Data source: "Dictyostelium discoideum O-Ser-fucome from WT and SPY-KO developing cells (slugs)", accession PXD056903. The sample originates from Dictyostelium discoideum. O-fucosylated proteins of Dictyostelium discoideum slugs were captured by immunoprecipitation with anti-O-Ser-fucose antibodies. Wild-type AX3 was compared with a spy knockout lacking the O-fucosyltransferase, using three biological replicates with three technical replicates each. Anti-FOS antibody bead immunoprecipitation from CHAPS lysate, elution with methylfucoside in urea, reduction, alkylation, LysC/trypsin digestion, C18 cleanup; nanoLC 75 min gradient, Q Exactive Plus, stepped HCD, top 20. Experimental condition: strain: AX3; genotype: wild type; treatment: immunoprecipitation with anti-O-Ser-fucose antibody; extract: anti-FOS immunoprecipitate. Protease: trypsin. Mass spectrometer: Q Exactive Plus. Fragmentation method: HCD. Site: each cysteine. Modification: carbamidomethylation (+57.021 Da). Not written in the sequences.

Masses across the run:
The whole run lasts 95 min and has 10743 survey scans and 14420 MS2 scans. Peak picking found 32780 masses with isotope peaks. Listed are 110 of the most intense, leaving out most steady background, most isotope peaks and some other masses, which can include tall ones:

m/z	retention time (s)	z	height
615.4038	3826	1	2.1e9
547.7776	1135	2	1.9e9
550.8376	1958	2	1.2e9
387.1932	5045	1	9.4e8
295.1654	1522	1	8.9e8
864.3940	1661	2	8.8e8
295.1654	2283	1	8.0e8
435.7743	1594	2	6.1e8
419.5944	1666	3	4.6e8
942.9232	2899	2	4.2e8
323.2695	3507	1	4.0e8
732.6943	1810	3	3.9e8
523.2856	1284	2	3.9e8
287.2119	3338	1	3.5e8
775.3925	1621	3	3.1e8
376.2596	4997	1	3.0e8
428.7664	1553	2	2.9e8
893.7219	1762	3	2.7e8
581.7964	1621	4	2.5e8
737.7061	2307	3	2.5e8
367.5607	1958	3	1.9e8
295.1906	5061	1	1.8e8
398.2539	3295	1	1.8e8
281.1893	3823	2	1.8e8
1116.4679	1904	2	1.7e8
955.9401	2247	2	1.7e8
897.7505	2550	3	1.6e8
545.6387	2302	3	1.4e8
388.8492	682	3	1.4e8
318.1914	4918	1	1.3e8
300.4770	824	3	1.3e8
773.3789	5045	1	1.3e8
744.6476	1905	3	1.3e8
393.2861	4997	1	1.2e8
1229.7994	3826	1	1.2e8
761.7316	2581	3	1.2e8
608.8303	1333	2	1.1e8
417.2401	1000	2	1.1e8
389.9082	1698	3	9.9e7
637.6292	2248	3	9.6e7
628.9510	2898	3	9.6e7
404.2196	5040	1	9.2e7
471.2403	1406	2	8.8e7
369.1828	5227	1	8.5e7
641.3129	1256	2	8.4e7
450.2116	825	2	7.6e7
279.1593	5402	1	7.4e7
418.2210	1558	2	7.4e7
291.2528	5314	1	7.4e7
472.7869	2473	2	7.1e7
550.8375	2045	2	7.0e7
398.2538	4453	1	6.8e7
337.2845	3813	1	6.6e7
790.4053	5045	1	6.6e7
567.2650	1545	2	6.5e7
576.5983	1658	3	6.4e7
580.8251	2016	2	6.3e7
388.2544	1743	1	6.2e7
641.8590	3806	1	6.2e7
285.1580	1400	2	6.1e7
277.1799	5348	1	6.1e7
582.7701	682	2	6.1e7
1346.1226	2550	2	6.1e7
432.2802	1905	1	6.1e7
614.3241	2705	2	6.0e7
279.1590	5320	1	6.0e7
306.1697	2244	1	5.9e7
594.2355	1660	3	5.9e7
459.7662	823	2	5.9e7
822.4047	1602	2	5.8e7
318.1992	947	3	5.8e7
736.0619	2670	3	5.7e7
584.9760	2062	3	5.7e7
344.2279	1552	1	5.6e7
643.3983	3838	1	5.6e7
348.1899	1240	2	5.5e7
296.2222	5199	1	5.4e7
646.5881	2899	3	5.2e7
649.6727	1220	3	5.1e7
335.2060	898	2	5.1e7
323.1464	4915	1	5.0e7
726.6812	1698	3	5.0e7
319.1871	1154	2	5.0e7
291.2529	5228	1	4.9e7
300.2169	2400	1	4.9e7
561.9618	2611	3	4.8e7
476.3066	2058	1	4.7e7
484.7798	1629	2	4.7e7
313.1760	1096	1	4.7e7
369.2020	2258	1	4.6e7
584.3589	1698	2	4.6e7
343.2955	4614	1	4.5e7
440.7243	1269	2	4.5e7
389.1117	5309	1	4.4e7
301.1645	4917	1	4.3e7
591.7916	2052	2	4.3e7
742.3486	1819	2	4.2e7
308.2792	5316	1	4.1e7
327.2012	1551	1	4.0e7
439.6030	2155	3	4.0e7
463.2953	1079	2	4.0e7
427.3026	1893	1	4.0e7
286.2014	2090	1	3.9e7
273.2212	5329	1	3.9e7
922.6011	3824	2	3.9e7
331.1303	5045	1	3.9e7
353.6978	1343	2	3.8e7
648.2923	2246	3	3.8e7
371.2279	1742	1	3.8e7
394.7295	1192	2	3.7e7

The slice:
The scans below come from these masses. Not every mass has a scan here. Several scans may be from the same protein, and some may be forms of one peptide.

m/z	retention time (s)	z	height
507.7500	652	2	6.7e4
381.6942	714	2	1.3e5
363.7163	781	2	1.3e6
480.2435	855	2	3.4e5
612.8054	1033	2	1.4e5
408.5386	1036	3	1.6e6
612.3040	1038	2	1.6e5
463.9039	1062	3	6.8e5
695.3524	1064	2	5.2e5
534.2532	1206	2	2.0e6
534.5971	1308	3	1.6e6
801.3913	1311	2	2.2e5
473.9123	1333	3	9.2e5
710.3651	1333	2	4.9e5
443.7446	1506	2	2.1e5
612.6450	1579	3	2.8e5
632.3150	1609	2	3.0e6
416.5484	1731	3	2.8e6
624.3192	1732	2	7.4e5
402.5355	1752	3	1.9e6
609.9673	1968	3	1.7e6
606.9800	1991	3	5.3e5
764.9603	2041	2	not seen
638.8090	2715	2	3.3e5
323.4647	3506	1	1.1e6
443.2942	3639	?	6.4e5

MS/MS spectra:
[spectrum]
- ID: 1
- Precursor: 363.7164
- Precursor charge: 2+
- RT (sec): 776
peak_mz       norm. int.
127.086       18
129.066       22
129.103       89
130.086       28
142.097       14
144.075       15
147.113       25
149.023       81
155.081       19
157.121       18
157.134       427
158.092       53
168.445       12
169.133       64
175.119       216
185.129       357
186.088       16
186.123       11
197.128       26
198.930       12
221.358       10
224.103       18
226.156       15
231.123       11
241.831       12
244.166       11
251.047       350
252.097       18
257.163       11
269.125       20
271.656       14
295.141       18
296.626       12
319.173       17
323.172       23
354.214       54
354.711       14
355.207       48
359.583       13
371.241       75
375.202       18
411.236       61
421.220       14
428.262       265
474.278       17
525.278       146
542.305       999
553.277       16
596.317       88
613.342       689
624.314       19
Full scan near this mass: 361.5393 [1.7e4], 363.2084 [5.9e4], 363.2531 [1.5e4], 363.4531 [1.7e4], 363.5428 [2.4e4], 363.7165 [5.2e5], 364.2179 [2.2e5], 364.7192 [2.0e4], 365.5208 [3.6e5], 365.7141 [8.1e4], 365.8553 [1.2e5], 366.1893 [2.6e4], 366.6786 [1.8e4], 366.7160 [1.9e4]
Annotated peaks:
- y1, 175.119
- y3, 371.241
- y4, 428.262
- y5, 542.305
- y5^2+, 271.656
- y6, 613.342
- b2, 185.129
- y1-NH3, 158.092
- y2-NH3, 257.163
- y3-NH3, 354.214
- y4-NH3, 411.236
- y5-NH3, 525.278
- y6-NH3, 596.317
- a2, 157.134
- p-H2O^2+, 354.711
- p-NH3^2+, 355.207
- internal GP-CO, 127.086
- internal GP, 155.081
- internal PV-CO, 169.133
- internal AN, 186.088
- internal PV, 197.128
- internal NGP, 269.125
Call: IANGPVR
Assignment confidence: 0.99
Also possible: n/a

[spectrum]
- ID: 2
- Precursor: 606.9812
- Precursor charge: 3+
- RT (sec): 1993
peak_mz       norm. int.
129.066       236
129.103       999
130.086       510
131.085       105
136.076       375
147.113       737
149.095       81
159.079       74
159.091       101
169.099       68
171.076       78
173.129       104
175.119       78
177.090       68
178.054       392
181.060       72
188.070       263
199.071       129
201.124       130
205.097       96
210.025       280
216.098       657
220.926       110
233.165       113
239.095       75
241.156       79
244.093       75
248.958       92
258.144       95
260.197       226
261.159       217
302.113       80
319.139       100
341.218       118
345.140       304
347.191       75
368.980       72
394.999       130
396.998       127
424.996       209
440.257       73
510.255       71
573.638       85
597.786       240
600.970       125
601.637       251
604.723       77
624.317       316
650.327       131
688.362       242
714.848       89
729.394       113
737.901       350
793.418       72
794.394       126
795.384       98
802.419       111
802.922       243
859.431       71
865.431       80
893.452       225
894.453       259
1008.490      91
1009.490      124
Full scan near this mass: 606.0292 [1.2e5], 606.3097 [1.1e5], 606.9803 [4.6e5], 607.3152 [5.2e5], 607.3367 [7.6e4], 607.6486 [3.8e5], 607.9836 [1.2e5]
Annotated peaks:
- y1, 147.113
- y2, 260.197
- y8^2+, 510.255
- y10^2+, 624.317
- y11^2+, 688.362
- y12^2+, 737.901
- y13^2+, 802.419
- y14^2+, 859.431
- b2, 216.098
- b3, 345.140
- b11^2+, 650.327
- b12^2+, 714.848
- y1-H2O, 129.103
- y1-NH3, 130.086
- y12-NH3^2+, 729.394
- y13-H2O^2+, 793.418
- b2-NH3, 199.071
- p-H2O^3+, 600.970
Call: TNEVKIDRDVEEMLK
Assignment confidence: 0.99
Also possible: n/a

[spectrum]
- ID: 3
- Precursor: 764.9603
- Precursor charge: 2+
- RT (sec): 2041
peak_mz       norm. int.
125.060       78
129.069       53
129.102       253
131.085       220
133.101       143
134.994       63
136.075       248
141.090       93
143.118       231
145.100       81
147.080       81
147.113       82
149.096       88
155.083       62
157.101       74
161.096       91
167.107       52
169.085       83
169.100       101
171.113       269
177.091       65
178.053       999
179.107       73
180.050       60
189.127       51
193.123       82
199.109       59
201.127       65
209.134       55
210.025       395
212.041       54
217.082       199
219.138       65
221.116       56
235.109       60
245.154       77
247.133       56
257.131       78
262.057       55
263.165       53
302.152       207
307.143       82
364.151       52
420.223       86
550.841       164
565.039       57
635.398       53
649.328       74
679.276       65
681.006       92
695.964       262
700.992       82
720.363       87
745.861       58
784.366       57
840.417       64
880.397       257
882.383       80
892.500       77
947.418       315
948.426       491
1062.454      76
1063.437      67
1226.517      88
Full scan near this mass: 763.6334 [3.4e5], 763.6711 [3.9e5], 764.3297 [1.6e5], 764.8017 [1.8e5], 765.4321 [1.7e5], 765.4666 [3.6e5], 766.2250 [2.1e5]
Annotated peaks: -
Call: no peptide assigned

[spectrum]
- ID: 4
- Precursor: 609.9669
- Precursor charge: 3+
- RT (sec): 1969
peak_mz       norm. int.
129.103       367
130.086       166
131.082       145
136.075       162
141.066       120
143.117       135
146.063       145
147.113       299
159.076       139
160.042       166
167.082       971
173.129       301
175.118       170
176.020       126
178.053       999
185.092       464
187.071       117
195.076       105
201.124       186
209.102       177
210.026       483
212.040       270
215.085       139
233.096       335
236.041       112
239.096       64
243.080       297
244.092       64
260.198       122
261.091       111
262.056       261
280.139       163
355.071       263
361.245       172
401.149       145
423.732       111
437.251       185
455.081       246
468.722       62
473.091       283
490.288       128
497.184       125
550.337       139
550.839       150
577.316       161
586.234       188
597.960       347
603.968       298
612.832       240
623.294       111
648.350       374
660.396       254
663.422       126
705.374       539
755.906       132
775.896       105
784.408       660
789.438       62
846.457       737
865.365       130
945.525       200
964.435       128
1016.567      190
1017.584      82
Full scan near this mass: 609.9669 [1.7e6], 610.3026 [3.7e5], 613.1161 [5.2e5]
Annotated peaks:
- y1, 147.113
- y2, 260.198
- y3, 361.245
- y4, 490.288
- y6, 660.396
- y7, 789.438
- y8, 846.457
- y8^2+, 423.732
- y9, 945.525
- y10, 1016.567
- y11^2+, 577.316
- y12^2+, 612.832
- y13^2+, 648.350
- y14^2+, 705.374
- y15^2+, 755.906
- y16^2+, 784.408
- b2, 261.091
- y1-H2O, 129.103
- y1-NH3, 130.086
- y16-NH3^2+, 775.896
- b2-H2O, 243.080
- b4-H2O, 401.149
- b6-H2O, 586.234
- b9-H2O, 865.365
- b10-H2O, 964.435
- a2, 233.096
- p-H2O^3+, 603.968
- internal GT-CO, 131.082
- internal GT-H2O, 141.066
- internal GT, 159.076
- internal GE, 187.071
- internal AH, 209.102
- internal GEG, 244.092
- internal AAH, 280.139
Call: EMGTNAAHAVGEGIETLK
Assignment confidence: 0.99
Also possible: n/a

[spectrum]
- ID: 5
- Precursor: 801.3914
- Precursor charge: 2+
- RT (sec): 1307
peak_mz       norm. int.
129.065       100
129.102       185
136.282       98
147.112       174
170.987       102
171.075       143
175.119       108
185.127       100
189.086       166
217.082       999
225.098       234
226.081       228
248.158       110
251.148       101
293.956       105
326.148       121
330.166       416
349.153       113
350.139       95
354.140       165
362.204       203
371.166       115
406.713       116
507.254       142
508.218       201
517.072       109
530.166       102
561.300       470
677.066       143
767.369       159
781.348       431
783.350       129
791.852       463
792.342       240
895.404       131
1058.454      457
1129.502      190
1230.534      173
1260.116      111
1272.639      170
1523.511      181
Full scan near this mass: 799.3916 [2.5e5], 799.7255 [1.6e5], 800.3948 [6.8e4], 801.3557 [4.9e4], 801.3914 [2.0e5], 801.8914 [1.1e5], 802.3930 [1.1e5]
Annotated peaks:
- y1, 147.112
- y2, 248.158
- y3, 362.204
- y5, 561.300
- b2, 217.082
- b3, 330.166
- y1-H2O, 129.102
- a2, 189.086
Call: TDIADTSSHLAQNTK
Assignment confidence: 0.90
Also possible: n/a

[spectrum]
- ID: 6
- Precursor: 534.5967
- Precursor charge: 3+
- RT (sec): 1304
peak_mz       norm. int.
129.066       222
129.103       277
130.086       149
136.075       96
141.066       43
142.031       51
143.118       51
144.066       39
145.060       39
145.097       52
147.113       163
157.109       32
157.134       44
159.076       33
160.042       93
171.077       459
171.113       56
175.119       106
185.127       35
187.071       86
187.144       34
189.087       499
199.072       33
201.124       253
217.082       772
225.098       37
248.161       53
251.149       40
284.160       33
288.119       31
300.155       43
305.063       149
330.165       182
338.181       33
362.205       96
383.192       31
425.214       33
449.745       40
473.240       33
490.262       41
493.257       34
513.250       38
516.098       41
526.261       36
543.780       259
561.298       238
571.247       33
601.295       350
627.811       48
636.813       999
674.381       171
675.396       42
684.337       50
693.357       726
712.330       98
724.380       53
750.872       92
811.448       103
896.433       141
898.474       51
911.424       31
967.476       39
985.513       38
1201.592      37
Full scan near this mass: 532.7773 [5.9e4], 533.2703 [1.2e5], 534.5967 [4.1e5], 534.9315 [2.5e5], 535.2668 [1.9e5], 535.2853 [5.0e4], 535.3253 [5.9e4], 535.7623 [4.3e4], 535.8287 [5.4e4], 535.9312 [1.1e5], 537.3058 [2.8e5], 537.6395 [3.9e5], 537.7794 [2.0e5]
The same neutral mass as scan 5, at another charge and at about the same time. The peaks in common include scan 5's b2, b3, y1, y2, y3 and y5.
Annotated peaks:
- y1, 147.113
- y2, 248.161
- y3, 362.205
- y4, 490.262
- y5, 561.298
- y6, 674.381
- y7, 811.448
- y8, 898.474
- y8^2+, 449.745
- y9, 985.513
- y9^2+, 493.257
- y10^2+, 543.780
- y11, 1201.592
- y11^2+, 601.295
- y12^2+, 636.813
- y13^2+, 693.357
- y14^2+, 750.872
- b2, 217.082
- b3, 330.165
- y1-H2O, 129.103
- y1-NH3, 130.086
- y4-NH3, 473.240
- y12-H2O^2+, 627.811
- b2-H2O, 199.072
- b4-H2O, 383.192
- a2, 189.087
- internal IA-CO, 157.134
- internal AD-CO, 159.076
- internal IA, 185.127
- internal AD, 187.071
- internal SH, 225.098
- internal HL, 251.149
- internal ADT, 288.119
- internal DIA, 300.155
- internal SHL, 338.181
- internal SSHL, 425.214
Call: TDIADTSSHLAQNTK
Assignment confidence: 0.99
Also possible: n/a

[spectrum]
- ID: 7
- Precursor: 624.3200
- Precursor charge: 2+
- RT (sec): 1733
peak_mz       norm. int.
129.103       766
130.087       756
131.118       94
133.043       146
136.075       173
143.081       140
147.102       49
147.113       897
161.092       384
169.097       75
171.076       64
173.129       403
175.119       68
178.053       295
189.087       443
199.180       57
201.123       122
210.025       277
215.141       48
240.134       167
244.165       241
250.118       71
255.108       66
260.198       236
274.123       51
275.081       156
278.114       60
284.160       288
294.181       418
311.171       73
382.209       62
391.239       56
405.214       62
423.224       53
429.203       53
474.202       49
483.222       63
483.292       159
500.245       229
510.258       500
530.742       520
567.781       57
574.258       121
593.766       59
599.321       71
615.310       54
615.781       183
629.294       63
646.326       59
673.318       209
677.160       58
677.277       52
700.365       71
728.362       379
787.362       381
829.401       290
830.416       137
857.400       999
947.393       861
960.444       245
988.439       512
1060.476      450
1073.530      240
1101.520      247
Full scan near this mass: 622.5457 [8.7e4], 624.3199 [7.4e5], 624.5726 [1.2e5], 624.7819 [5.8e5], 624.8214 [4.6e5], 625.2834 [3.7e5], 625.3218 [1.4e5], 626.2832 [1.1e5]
Against scan 2, the neutral mass is about 571.30 Da lighter. Shared peaks include that scan's y1, y2 and y8^2+. Shifted by that mass, divided by the ion's charge: that scan's b12^2+ to 429.203 (b7^2+ here).
Annotated peaks:
- y1, 147.113
- y2, 260.198
- y3, 391.239
- y8^2+, 510.258
- y9^2+, 567.781
- b4, 500.245
- b5, 599.321
- b6, 728.362
- b7, 857.400
- b7^2+, 429.203
- b8, 988.439
- b9, 1101.520
- y1-H2O, 129.103
- y1-NH3, 130.087
- b4-NH3, 483.222
- a2, 201.123
- a6, 700.365
- a7, 829.401
- a8, 960.444
- a9, 1073.530
- p-H2O^2+, 615.310
Call: IDRDVEEMLK
Assignment confidence: 0.99
Also possible: n/a
Likely interfering peptide: TSLCNYSEFK, charge 2, m/z 624.78; its peaks: b2 189.087, y2 294.181, y3 423.224, y5 673.318, y6 787.362, y7 947.393, y8 1060.476

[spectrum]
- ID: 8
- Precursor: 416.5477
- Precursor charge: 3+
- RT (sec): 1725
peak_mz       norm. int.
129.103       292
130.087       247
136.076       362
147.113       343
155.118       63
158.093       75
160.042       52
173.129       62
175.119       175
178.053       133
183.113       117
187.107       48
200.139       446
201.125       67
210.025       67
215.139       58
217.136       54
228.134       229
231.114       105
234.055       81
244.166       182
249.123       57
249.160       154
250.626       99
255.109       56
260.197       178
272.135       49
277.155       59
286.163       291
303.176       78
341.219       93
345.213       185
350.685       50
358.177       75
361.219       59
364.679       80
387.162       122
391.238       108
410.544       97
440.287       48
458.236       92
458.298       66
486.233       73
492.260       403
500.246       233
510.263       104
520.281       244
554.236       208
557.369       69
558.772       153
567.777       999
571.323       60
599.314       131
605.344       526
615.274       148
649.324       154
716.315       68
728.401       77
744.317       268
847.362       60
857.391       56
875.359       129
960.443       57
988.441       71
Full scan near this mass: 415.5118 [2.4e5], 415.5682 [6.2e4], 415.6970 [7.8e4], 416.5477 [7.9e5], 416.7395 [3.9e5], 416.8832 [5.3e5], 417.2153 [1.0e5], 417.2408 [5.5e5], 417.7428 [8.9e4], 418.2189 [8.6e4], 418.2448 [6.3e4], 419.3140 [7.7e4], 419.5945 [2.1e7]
The same neutral mass as scan 7, at another charge and at about the same time. The peaks in common include scan 7's b4, b5, b8, y1, y2, y3, y8^2+ and y9^2+.
Annotated peaks:
- y1, 147.113
- y2, 260.197
- y3, 391.238
- y4, 520.281
- y5, 649.324
- y8^2+, 510.263
- y9^2+, 567.777
- b4, 500.246
- b4^2+, 250.626
- b5, 599.314
- b6^2+, 364.679
- b8, 988.441
- y1-H2O, 129.103
- y1-NH3, 130.087
- y9-H2O^2+, 558.772
- a2, 201.125
- a5, 571.323
- a8, 960.443
- p-H2O^3+, 410.544
- internal DRD, 387.162
- internal DRDV, 486.233
Call: IDRDVEEMLK
Assignment confidence: 0.99
Also possible: n/a

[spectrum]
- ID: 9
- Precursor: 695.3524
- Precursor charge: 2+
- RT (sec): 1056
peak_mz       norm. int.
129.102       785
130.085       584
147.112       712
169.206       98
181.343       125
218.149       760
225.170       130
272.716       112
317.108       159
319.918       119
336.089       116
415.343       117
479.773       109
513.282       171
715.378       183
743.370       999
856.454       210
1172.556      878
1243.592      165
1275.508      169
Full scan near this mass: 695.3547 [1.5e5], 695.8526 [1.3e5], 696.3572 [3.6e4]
Annotated peaks:
- y1, 147.112
- y2, 218.149
- b4, 513.282
- b6, 743.370
- b7, 856.454
- b10, 1172.556
- b11, 1243.592
- y1-H2O, 129.102
- y1-NH3, 130.085
- a6, 715.378
- internal SND, 317.108
Call: RLNETEISNDAK
Assignment confidence: 0.90
Also possible: n/a

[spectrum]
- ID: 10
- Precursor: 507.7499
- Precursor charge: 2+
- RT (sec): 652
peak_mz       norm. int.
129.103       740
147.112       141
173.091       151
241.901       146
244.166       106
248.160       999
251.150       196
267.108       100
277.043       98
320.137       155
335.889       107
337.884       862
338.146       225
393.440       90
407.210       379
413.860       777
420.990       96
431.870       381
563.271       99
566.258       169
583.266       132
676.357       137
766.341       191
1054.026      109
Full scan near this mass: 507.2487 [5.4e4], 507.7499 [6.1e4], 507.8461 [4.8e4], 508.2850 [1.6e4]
Annotated peaks:
- y1, 147.112
- y2, 248.160
- y5, 563.271
- y6, 676.357
- y7^2+, 407.210
- b3, 338.146
- b7, 766.341
- y1-H2O, 129.103
- b3-H2O, 320.137
- a2, 173.091
Call: AEHLAEDTK as its M+1 isotope
Assignment confidence: 0.99
Also possible: n/a

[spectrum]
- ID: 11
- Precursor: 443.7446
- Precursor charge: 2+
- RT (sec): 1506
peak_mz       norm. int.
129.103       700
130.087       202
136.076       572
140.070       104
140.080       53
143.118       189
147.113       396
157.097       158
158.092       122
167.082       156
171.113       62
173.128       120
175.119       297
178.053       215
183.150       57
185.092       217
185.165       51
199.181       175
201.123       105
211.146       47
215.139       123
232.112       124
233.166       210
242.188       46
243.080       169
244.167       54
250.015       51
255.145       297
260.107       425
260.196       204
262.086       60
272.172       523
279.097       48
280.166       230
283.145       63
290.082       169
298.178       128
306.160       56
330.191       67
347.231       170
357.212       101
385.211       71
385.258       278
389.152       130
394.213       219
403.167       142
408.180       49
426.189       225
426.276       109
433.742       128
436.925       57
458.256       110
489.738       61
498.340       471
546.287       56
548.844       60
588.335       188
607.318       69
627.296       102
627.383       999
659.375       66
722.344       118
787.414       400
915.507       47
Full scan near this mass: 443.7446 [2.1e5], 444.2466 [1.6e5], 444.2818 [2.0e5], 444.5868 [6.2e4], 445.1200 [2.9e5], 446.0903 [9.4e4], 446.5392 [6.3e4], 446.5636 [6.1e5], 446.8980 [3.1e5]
Annotated peaks:
- y1, 175.119
- y2, 272.172
- y3, 385.258
- y4, 498.340
- y5, 627.383
- y6, 787.414
- y6^2+, 394.213
- b2, 260.107
- b3, 389.152
- y1-NH3, 158.092
- y2-NH3, 255.145
- a2, 232.112
- internal CEI, 403.167
Call: VCEIIPR
Assignment confidence: 0.99
Also possible: n/a

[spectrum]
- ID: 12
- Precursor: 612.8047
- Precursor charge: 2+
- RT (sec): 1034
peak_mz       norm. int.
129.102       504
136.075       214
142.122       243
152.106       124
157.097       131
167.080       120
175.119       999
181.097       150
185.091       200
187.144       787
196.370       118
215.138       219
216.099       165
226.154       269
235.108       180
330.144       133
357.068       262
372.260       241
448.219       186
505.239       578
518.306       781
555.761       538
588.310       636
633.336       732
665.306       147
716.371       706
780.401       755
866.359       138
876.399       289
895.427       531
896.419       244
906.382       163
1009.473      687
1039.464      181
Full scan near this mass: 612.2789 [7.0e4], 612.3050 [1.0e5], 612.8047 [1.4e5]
Annotated peaks:
- y1, 175.119
- y4, 518.306
- y5, 633.336
- y6, 780.401
- y7, 895.427
- y7^2+, 448.219
- y8, 1009.473
- y8^2+, 505.239
- y9^2+, 555.761
- b2, 215.138
- a2, 187.144
- internal TN, 216.099
Call: LTNDFDTNKR as its M+1 isotope
Assignment confidence: 0.99
Also possible: n/a

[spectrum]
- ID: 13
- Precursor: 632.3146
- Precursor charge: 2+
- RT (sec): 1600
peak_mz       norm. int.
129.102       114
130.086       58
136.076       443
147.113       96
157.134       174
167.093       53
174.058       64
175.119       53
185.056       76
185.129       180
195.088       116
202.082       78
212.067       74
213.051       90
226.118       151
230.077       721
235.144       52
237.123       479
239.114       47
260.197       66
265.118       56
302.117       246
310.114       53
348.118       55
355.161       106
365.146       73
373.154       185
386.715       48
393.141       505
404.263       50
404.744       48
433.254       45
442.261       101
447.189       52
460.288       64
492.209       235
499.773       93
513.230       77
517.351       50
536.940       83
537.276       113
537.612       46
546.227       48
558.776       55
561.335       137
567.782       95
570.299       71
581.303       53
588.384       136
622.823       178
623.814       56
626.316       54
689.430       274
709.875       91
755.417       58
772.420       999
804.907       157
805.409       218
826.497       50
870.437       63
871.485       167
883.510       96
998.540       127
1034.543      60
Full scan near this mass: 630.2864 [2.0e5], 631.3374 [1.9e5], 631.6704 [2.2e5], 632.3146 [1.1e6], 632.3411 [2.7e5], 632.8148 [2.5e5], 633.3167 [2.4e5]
Annotated peaks:
- y1, 147.113
- y2, 260.197
- y7, 772.420
- y7^2+, 386.715
- y8, 871.485
- y9, 1034.543
- b2, 230.077
- b3, 393.141
- b4, 492.209
- y1-H2O, 129.102
- y1-NH3, 130.086
- b2-H2O, 212.067
- b2-NH3, 213.051
- a2, 202.082
- a3, 365.146
- internal AI-CO, 157.134
- internal AI, 185.129
- internal PQ, 226.118
- internal PQE, 355.161
- internal PQESA, 513.230
- internal PQESAI, 626.316
- imm(Y), 136.076
Call: DNYVPQESAIK
Assignment confidence: 0.99
Also possible: n/a

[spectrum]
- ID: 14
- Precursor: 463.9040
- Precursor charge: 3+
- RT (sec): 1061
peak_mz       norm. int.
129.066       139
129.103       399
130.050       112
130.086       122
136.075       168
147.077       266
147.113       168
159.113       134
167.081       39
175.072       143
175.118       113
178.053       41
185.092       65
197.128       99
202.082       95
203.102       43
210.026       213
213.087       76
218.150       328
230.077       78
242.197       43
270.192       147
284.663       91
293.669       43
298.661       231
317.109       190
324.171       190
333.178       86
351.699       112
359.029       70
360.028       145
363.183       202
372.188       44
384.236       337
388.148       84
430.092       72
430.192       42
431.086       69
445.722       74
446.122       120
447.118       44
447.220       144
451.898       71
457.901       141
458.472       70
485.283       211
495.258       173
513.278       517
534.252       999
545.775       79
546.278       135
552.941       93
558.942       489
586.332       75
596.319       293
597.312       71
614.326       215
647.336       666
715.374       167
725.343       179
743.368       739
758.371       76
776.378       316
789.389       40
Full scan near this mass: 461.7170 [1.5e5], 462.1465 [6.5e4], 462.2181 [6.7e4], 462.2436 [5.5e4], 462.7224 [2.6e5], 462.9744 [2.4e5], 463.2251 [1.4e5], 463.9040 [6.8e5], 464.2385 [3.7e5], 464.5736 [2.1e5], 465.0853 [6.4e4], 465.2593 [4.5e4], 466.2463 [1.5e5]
The same neutral mass as scan 9, in a different charge state and at about the same time. Shared peaks include scan 9's b4, b6, y1 and y2.
Annotated peaks:
- y1, 147.113
- y2, 218.150
- y3, 333.178
- y4, 447.220
- y5, 534.252
- y6, 647.336
- y6^2+, 324.171
- y7, 776.378
- b2, 270.192
- b3, 384.236
- b4, 513.278
- b5, 614.326
- b6, 743.368
- b6^2+, 372.188
- y1-H2O, 129.103
- y1-NH3, 130.086
- y4-NH3, 430.192
- y7-H2O, 758.371
- b5-H2O, 596.319
- b5-H2O^2+, 298.661
- b6-H2O^2+, 363.183
- a2, 242.197
- a4, 485.283
- a5, 586.332
- a6, 715.374
- p-H2O^3+, 457.901
- internal SN, 202.082
- internal ND, 230.077
- internal SND, 317.109
- internal SNDA, 388.148
Call: RLNETEISNDAK
Assignment confidence: 0.99
Also possible: n/a

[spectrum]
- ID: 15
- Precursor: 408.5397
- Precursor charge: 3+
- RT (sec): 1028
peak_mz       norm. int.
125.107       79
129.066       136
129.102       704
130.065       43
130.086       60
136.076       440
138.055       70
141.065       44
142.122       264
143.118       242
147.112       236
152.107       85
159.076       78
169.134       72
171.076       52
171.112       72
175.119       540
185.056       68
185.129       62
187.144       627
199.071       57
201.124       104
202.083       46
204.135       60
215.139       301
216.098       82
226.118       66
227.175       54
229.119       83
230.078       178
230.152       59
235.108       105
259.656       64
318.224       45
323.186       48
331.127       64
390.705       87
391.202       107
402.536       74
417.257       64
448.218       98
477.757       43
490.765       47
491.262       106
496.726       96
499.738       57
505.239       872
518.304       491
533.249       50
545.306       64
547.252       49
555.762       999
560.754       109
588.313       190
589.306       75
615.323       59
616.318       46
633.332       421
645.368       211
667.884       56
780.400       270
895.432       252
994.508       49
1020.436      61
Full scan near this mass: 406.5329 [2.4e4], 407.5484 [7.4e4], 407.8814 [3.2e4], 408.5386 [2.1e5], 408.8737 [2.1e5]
Annotated peaks:
- y1, 175.119
- y3, 417.257
- y4, 518.304
- y4^2+, 259.656
- y5, 633.332
- y6, 780.400
- y6^2+, 390.705
- y7, 895.432
- y7^2+, 448.218
- y8^2+, 505.239
- y9^2+, 555.762
- b2, 215.139
- y5-H2O, 615.323
- y8-NH3^2+, 496.726
- y9-NH3^2+, 547.252
- a2, 187.144
- p-H2O^3+, 402.536
- internal ND-CO, 202.083
- internal TN, 216.098
- internal ND, 230.078
- internal TND, 331.127
Call: LTNDFDTNKR
Assignment confidence: 0.99
Also possible: n/a

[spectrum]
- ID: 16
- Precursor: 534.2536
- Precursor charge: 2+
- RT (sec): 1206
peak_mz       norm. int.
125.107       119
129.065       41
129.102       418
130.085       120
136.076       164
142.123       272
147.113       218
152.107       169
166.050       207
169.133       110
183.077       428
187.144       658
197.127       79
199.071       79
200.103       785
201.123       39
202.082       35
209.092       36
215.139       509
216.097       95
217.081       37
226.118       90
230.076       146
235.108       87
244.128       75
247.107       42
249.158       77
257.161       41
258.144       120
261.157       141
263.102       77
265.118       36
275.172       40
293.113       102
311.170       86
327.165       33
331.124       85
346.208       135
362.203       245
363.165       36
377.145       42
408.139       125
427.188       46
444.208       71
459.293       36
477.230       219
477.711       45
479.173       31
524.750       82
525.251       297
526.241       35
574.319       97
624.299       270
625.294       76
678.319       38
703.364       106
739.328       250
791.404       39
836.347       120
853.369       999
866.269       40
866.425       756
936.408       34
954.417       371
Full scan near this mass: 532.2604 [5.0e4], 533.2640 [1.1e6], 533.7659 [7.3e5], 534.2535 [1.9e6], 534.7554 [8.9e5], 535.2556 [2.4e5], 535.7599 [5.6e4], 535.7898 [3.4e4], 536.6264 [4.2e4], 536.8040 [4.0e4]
Against scan 15, the neutral mass is about 156.10 Da lighter. Shared peaks include that scan's b2. Moved by the same mass: that scan's y3 to 261.157 (y2 here), y4 to 362.203 (y3 here), y5 to 477.230 (y4 here), y6 to 624.299 (y5 here), y7 to 739.328 (y6 here).
Annotated peaks:
- y1, 147.113
- y2, 261.157
- y3, 362.203
- y4, 477.230
- y5, 624.299
- y6, 739.328
- y7, 853.369
- y7^2+, 427.188
- y8, 954.417
- y8^2+, 477.711
- b2, 215.139
- b4, 444.208
- y1-H2O, 129.102
- y1-NH3, 130.085
- y2-NH3, 244.128
- y7-NH3, 836.347
- y8-H2O, 936.408
- b2-H2O, 197.127
- b3-H2O, 311.170
- a2, 187.144
- p-H2O^2+, 525.251
- internal DT-H2O, 199.071
- internal ND-CO, 202.082
- internal TN, 216.097
- internal DT, 217.081
- internal ND, 230.076
- internal DF-CO, 235.108
- internal DF, 263.102
- internal TND, 331.124
- internal NDF, 377.145
Call: LTNDFDTNK
Assignment confidence: 0.99
Also possible: n/a

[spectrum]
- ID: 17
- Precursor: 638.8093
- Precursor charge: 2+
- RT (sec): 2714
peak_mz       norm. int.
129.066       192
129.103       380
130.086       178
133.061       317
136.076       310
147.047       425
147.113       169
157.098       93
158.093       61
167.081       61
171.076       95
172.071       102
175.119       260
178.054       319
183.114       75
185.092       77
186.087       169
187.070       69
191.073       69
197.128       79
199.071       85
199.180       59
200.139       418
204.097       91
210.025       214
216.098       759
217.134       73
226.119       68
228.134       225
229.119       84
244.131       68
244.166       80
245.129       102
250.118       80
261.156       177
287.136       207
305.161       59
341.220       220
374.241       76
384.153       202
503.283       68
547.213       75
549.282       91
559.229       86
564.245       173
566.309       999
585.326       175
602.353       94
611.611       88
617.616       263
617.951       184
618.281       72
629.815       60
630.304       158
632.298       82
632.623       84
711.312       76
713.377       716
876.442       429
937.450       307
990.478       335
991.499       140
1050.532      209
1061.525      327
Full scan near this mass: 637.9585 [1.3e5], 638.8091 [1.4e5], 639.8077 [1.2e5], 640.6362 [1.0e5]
Annotated peaks:
- y1, 175.119
- y4, 566.309
- y5, 713.377
- y6, 876.442
- y7, 990.478
- y8, 1061.525
- b2, 216.098
- b3, 287.136
- b5, 564.245
- b6, 711.312
- y1-NH3, 158.093
- y2-NH3, 305.161
- y4-NH3, 549.282
- b2-NH3, 199.071
- b4-NH3, 384.153
- b5-NH3, 547.213
- p-NH3^2+, 630.304
- internal NA, 186.087
- internal FP-CO, 217.134
- internal FP, 245.129
- imm(Y), 136.076
Call: TNANYFPFFR
Assignment confidence: 0.99
Also possible: n/a

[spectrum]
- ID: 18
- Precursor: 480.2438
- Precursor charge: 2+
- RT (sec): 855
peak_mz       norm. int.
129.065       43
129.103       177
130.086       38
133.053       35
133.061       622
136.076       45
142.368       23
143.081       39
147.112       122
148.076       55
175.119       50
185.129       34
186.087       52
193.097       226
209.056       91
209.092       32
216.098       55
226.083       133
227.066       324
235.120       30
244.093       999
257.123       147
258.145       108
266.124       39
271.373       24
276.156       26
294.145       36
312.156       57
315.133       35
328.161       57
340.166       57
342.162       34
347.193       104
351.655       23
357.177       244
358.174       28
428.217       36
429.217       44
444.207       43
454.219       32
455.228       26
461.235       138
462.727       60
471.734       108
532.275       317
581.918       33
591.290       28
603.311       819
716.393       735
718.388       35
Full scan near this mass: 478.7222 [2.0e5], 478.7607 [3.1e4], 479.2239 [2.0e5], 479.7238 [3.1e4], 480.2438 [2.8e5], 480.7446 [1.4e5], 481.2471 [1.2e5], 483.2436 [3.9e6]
Annotated peaks:
- y1, 147.112
- y2, 276.156
- y3, 347.193
- y4, 461.235
- y5, 532.275
- y6, 603.311
- y7, 716.393
- b2, 244.093
- b3, 357.177
- b4, 428.217
- y1-H2O, 129.103
- y1-NH3, 130.086
- y2-H2O, 258.145
- y4-NH3, 444.207
- b2-H2O, 226.083
- b2-NH3, 227.066
- a2, 216.098
- p-NH3^2+, 471.734
- internal AA, 143.081
- internal LA, 185.129
- internal AN, 186.087
- internal AAN, 257.123
- internal NAE, 315.133
- internal AANA, 328.161
Call: DQLAANAEK
Assignment confidence: 0.99
Also possible: n/a

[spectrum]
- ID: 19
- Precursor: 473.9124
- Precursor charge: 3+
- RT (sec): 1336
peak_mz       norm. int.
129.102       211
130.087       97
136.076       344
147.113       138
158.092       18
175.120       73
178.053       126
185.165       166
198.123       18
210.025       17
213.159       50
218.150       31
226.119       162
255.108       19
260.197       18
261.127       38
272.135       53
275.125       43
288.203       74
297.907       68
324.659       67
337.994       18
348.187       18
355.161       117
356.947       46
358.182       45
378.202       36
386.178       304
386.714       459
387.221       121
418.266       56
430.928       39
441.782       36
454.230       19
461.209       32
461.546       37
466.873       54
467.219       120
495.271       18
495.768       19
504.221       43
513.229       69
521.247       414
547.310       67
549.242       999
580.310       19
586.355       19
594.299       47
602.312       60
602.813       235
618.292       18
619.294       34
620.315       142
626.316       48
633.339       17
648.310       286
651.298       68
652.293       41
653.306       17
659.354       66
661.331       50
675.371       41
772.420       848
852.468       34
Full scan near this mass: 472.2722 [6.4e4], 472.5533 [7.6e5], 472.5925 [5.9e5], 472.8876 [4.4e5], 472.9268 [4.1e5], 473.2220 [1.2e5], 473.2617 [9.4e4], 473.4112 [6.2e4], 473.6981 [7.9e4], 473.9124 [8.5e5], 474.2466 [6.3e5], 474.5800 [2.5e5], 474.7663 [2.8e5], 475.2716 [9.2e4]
Compared with scan 13, this peptide measures about 156.10 Da heavier. The peaks in common include that scan's y1, y2, y7 and y7^2+. Moved by the same mass: scan 13's b2 to 386.178 (b3 here), b3 to 549.242 (b4 here), b4 to 648.310 (b5 here).
Annotated peaks:
- y1, 147.113
- y2, 260.197
- y4, 418.266
- y5, 547.310
- y6, 675.371
- y7, 772.420
- y7^2+, 386.714
- b2, 272.135
- b3, 386.178
- b4, 549.242
- b4^2+, 275.125
- b5, 648.310
- b5^2+, 324.659
- y1-H2O, 129.102
- y1-NH3, 130.087
- y7-NH3^2+, 378.202
- b2-NH3, 255.108
- a3, 358.182
- a4, 521.247
- a5, 620.315
- internal PQ-CO, 198.123
- internal PQ, 226.119
- internal PQE, 355.161
- internal VPQE, 454.230
- internal PQESA, 513.229
- internal PQESAI, 626.316
- imm(Y), 136.076
Call: RDNYVPQESAIK
Assignment confidence: 0.99
Also possible: n/a

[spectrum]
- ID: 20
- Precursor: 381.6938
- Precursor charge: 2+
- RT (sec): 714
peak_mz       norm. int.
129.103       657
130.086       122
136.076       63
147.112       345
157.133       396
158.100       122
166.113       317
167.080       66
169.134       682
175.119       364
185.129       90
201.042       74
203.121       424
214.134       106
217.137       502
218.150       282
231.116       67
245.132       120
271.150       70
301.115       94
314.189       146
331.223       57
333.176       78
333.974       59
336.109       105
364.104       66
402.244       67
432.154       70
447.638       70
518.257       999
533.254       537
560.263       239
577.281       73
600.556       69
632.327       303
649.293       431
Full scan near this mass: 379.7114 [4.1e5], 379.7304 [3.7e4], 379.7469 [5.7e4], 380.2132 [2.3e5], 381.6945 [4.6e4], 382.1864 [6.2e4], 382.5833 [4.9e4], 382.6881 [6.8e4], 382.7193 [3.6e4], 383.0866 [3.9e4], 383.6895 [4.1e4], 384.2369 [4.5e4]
Annotated peaks:
- y1, 147.112
- y2, 218.150
- y3, 333.176
- y5, 518.257
- y6, 649.293
- b2, 245.132
- y1-H2O, 129.103
- y1-NH3, 130.086
- a2, 217.137
- internal AND, 301.115
- internal MAND, 432.154
Call: LMANDAK
Assignment confidence: 0.90
Also possible: n/a

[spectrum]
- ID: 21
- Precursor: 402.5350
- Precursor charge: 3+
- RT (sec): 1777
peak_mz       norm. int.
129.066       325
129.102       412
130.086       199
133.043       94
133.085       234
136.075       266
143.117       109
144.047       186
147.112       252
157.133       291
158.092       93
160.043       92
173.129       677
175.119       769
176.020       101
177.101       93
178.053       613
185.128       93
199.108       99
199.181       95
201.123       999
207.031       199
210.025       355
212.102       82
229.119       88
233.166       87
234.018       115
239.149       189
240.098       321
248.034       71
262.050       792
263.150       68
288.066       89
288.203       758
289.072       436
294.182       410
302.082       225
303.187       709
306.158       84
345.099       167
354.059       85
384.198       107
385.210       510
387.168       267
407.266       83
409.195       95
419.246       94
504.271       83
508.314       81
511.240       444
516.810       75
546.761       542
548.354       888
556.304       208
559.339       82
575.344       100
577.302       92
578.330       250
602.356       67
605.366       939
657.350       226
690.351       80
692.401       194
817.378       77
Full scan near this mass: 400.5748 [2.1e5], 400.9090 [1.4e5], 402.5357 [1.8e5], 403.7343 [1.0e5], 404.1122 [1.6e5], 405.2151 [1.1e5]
Annotated peaks:
- y1, 175.119
- y2, 306.158
- y3, 419.246
- y4, 556.304
- y5, 657.350
- y6, 817.378
- y6^2+, 409.195
- y8^2+, 511.240
- y9^2+, 546.761
- b2, 185.128
- y1-NH3, 158.092
- a2, 157.133
- imm(C(cam)), 133.043
Call: IAGFCTHLMR
Assignment confidence: 0.99
Also possible: n/a

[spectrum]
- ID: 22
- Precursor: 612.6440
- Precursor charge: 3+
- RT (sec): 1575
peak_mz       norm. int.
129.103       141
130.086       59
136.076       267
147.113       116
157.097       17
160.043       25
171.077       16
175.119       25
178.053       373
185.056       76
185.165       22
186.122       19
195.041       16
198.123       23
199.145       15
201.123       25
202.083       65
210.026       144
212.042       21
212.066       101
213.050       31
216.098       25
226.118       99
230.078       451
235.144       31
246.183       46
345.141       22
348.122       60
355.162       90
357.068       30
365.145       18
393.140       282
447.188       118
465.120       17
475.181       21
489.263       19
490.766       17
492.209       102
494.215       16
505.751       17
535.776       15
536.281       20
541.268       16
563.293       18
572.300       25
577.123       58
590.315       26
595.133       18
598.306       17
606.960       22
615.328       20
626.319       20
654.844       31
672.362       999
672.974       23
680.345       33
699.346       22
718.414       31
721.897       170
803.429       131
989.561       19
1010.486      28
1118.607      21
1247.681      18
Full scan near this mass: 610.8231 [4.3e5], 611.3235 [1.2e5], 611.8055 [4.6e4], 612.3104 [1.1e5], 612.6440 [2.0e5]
Annotated peaks:
- y1, 147.113
- y2, 246.183
- y4, 489.263
- y5, 590.315
- y6, 718.414
- y9, 989.561
- y10, 1118.607
- y12^2+, 672.362
- y13^2+, 721.897
- y14^2+, 803.429
- b2, 230.078
- b3, 393.140
- b4, 492.209
- y1-H2O, 129.103
- y1-NH3, 130.086
- y5-H2O, 572.300
- y11-NH3^2+, 615.328
- b2-H2O, 212.066
- b2-NH3, 213.050
- b4-NH3, 475.181
- a2, 202.083
- a3, 365.145
- internal PQ-CO, 198.123
- internal TN, 216.098
- internal PQ, 226.118
- internal QES, 345.141
- internal PQE, 355.162
- internal PQESAI, 626.319
- imm(Y), 136.076
Call: DNYVPQESAIKTNEVK as its M+1 isotope
Assignment confidence: 0.99
Also possible: n/a

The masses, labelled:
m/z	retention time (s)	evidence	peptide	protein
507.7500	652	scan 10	AEHLAEDTK as its M+1 isotope	Uncharacterized protein (Q54VG7)
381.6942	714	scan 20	LMANDAK	Uncharacterized protein (Q54VG7)
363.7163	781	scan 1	IANGPVR	rps17
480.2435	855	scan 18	DQLAANAEK	Uncharacterized protein (Q54VG7)
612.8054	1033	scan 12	LTNDFDTNKR as its M+1 isotope	rps17
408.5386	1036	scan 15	LTNDFDTNKR	rps17
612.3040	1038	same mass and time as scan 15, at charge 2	LTNDFDTNKR	rps17
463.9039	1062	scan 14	RLNETEISNDAK	Uncharacterized protein (Q54VG7)
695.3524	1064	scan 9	RLNETEISNDAK	Uncharacterized protein (Q54VG7)
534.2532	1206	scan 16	LTNDFDTNK	rps17
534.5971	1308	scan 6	TDIADTSSHLAQNTK	Uncharacterized protein (Q54VG7)
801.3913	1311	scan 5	TDIADTSSHLAQNTK	Uncharacterized protein (Q54VG7)
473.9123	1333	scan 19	RDNYVPQESAIK	rps17
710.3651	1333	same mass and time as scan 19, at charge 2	RDNYVPQESAIK	rps17
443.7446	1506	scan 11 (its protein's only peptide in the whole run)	VCEIIPR	Saposin B-type domain-containing protein (Q54WE4) (rests on one peptide)
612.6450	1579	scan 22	DNYVPQESAIKTNEVK as its M+1 isotope	rps17
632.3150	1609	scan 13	DNYVPQESAIK	rps17
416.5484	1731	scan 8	IDRDVEEMLK	rps17
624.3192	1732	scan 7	IDRDVEEMLK	rps17
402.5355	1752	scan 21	IAGFCTHLMR	rps17
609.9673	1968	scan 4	EMGTNAAHAVGEGIETLK	Uncharacterized protein (Q54VG7)
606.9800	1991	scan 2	TNEVKIDRDVEEMLK	rps17
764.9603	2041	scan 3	no label	-
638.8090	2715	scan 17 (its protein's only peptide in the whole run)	TNANYFPFFR	Small ribosomal subunit protein mS41 (Q75JN4) (rests on one peptide)
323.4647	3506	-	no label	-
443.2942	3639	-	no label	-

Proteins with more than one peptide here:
- Scans 1, 2, 7, 8, 12, 13, 15, 16, 19, 21 and 22: 9 peptides of Small ribosomal subunit protein eS17 (rps17, P42520). These scans cover residues 24-33, 50-59, 61-67 and 81-107 of its 135 residues.
- Scans 4, 5, 6, 9, 10, 14, 18 and 20: 6 peptides of Uncharacterized protein (DDB_G0280051, Q54VG7). These scans cover residues 25-36, 40-54, 88-105, 146-152, 188-196 and 240-248 of its 319 residues.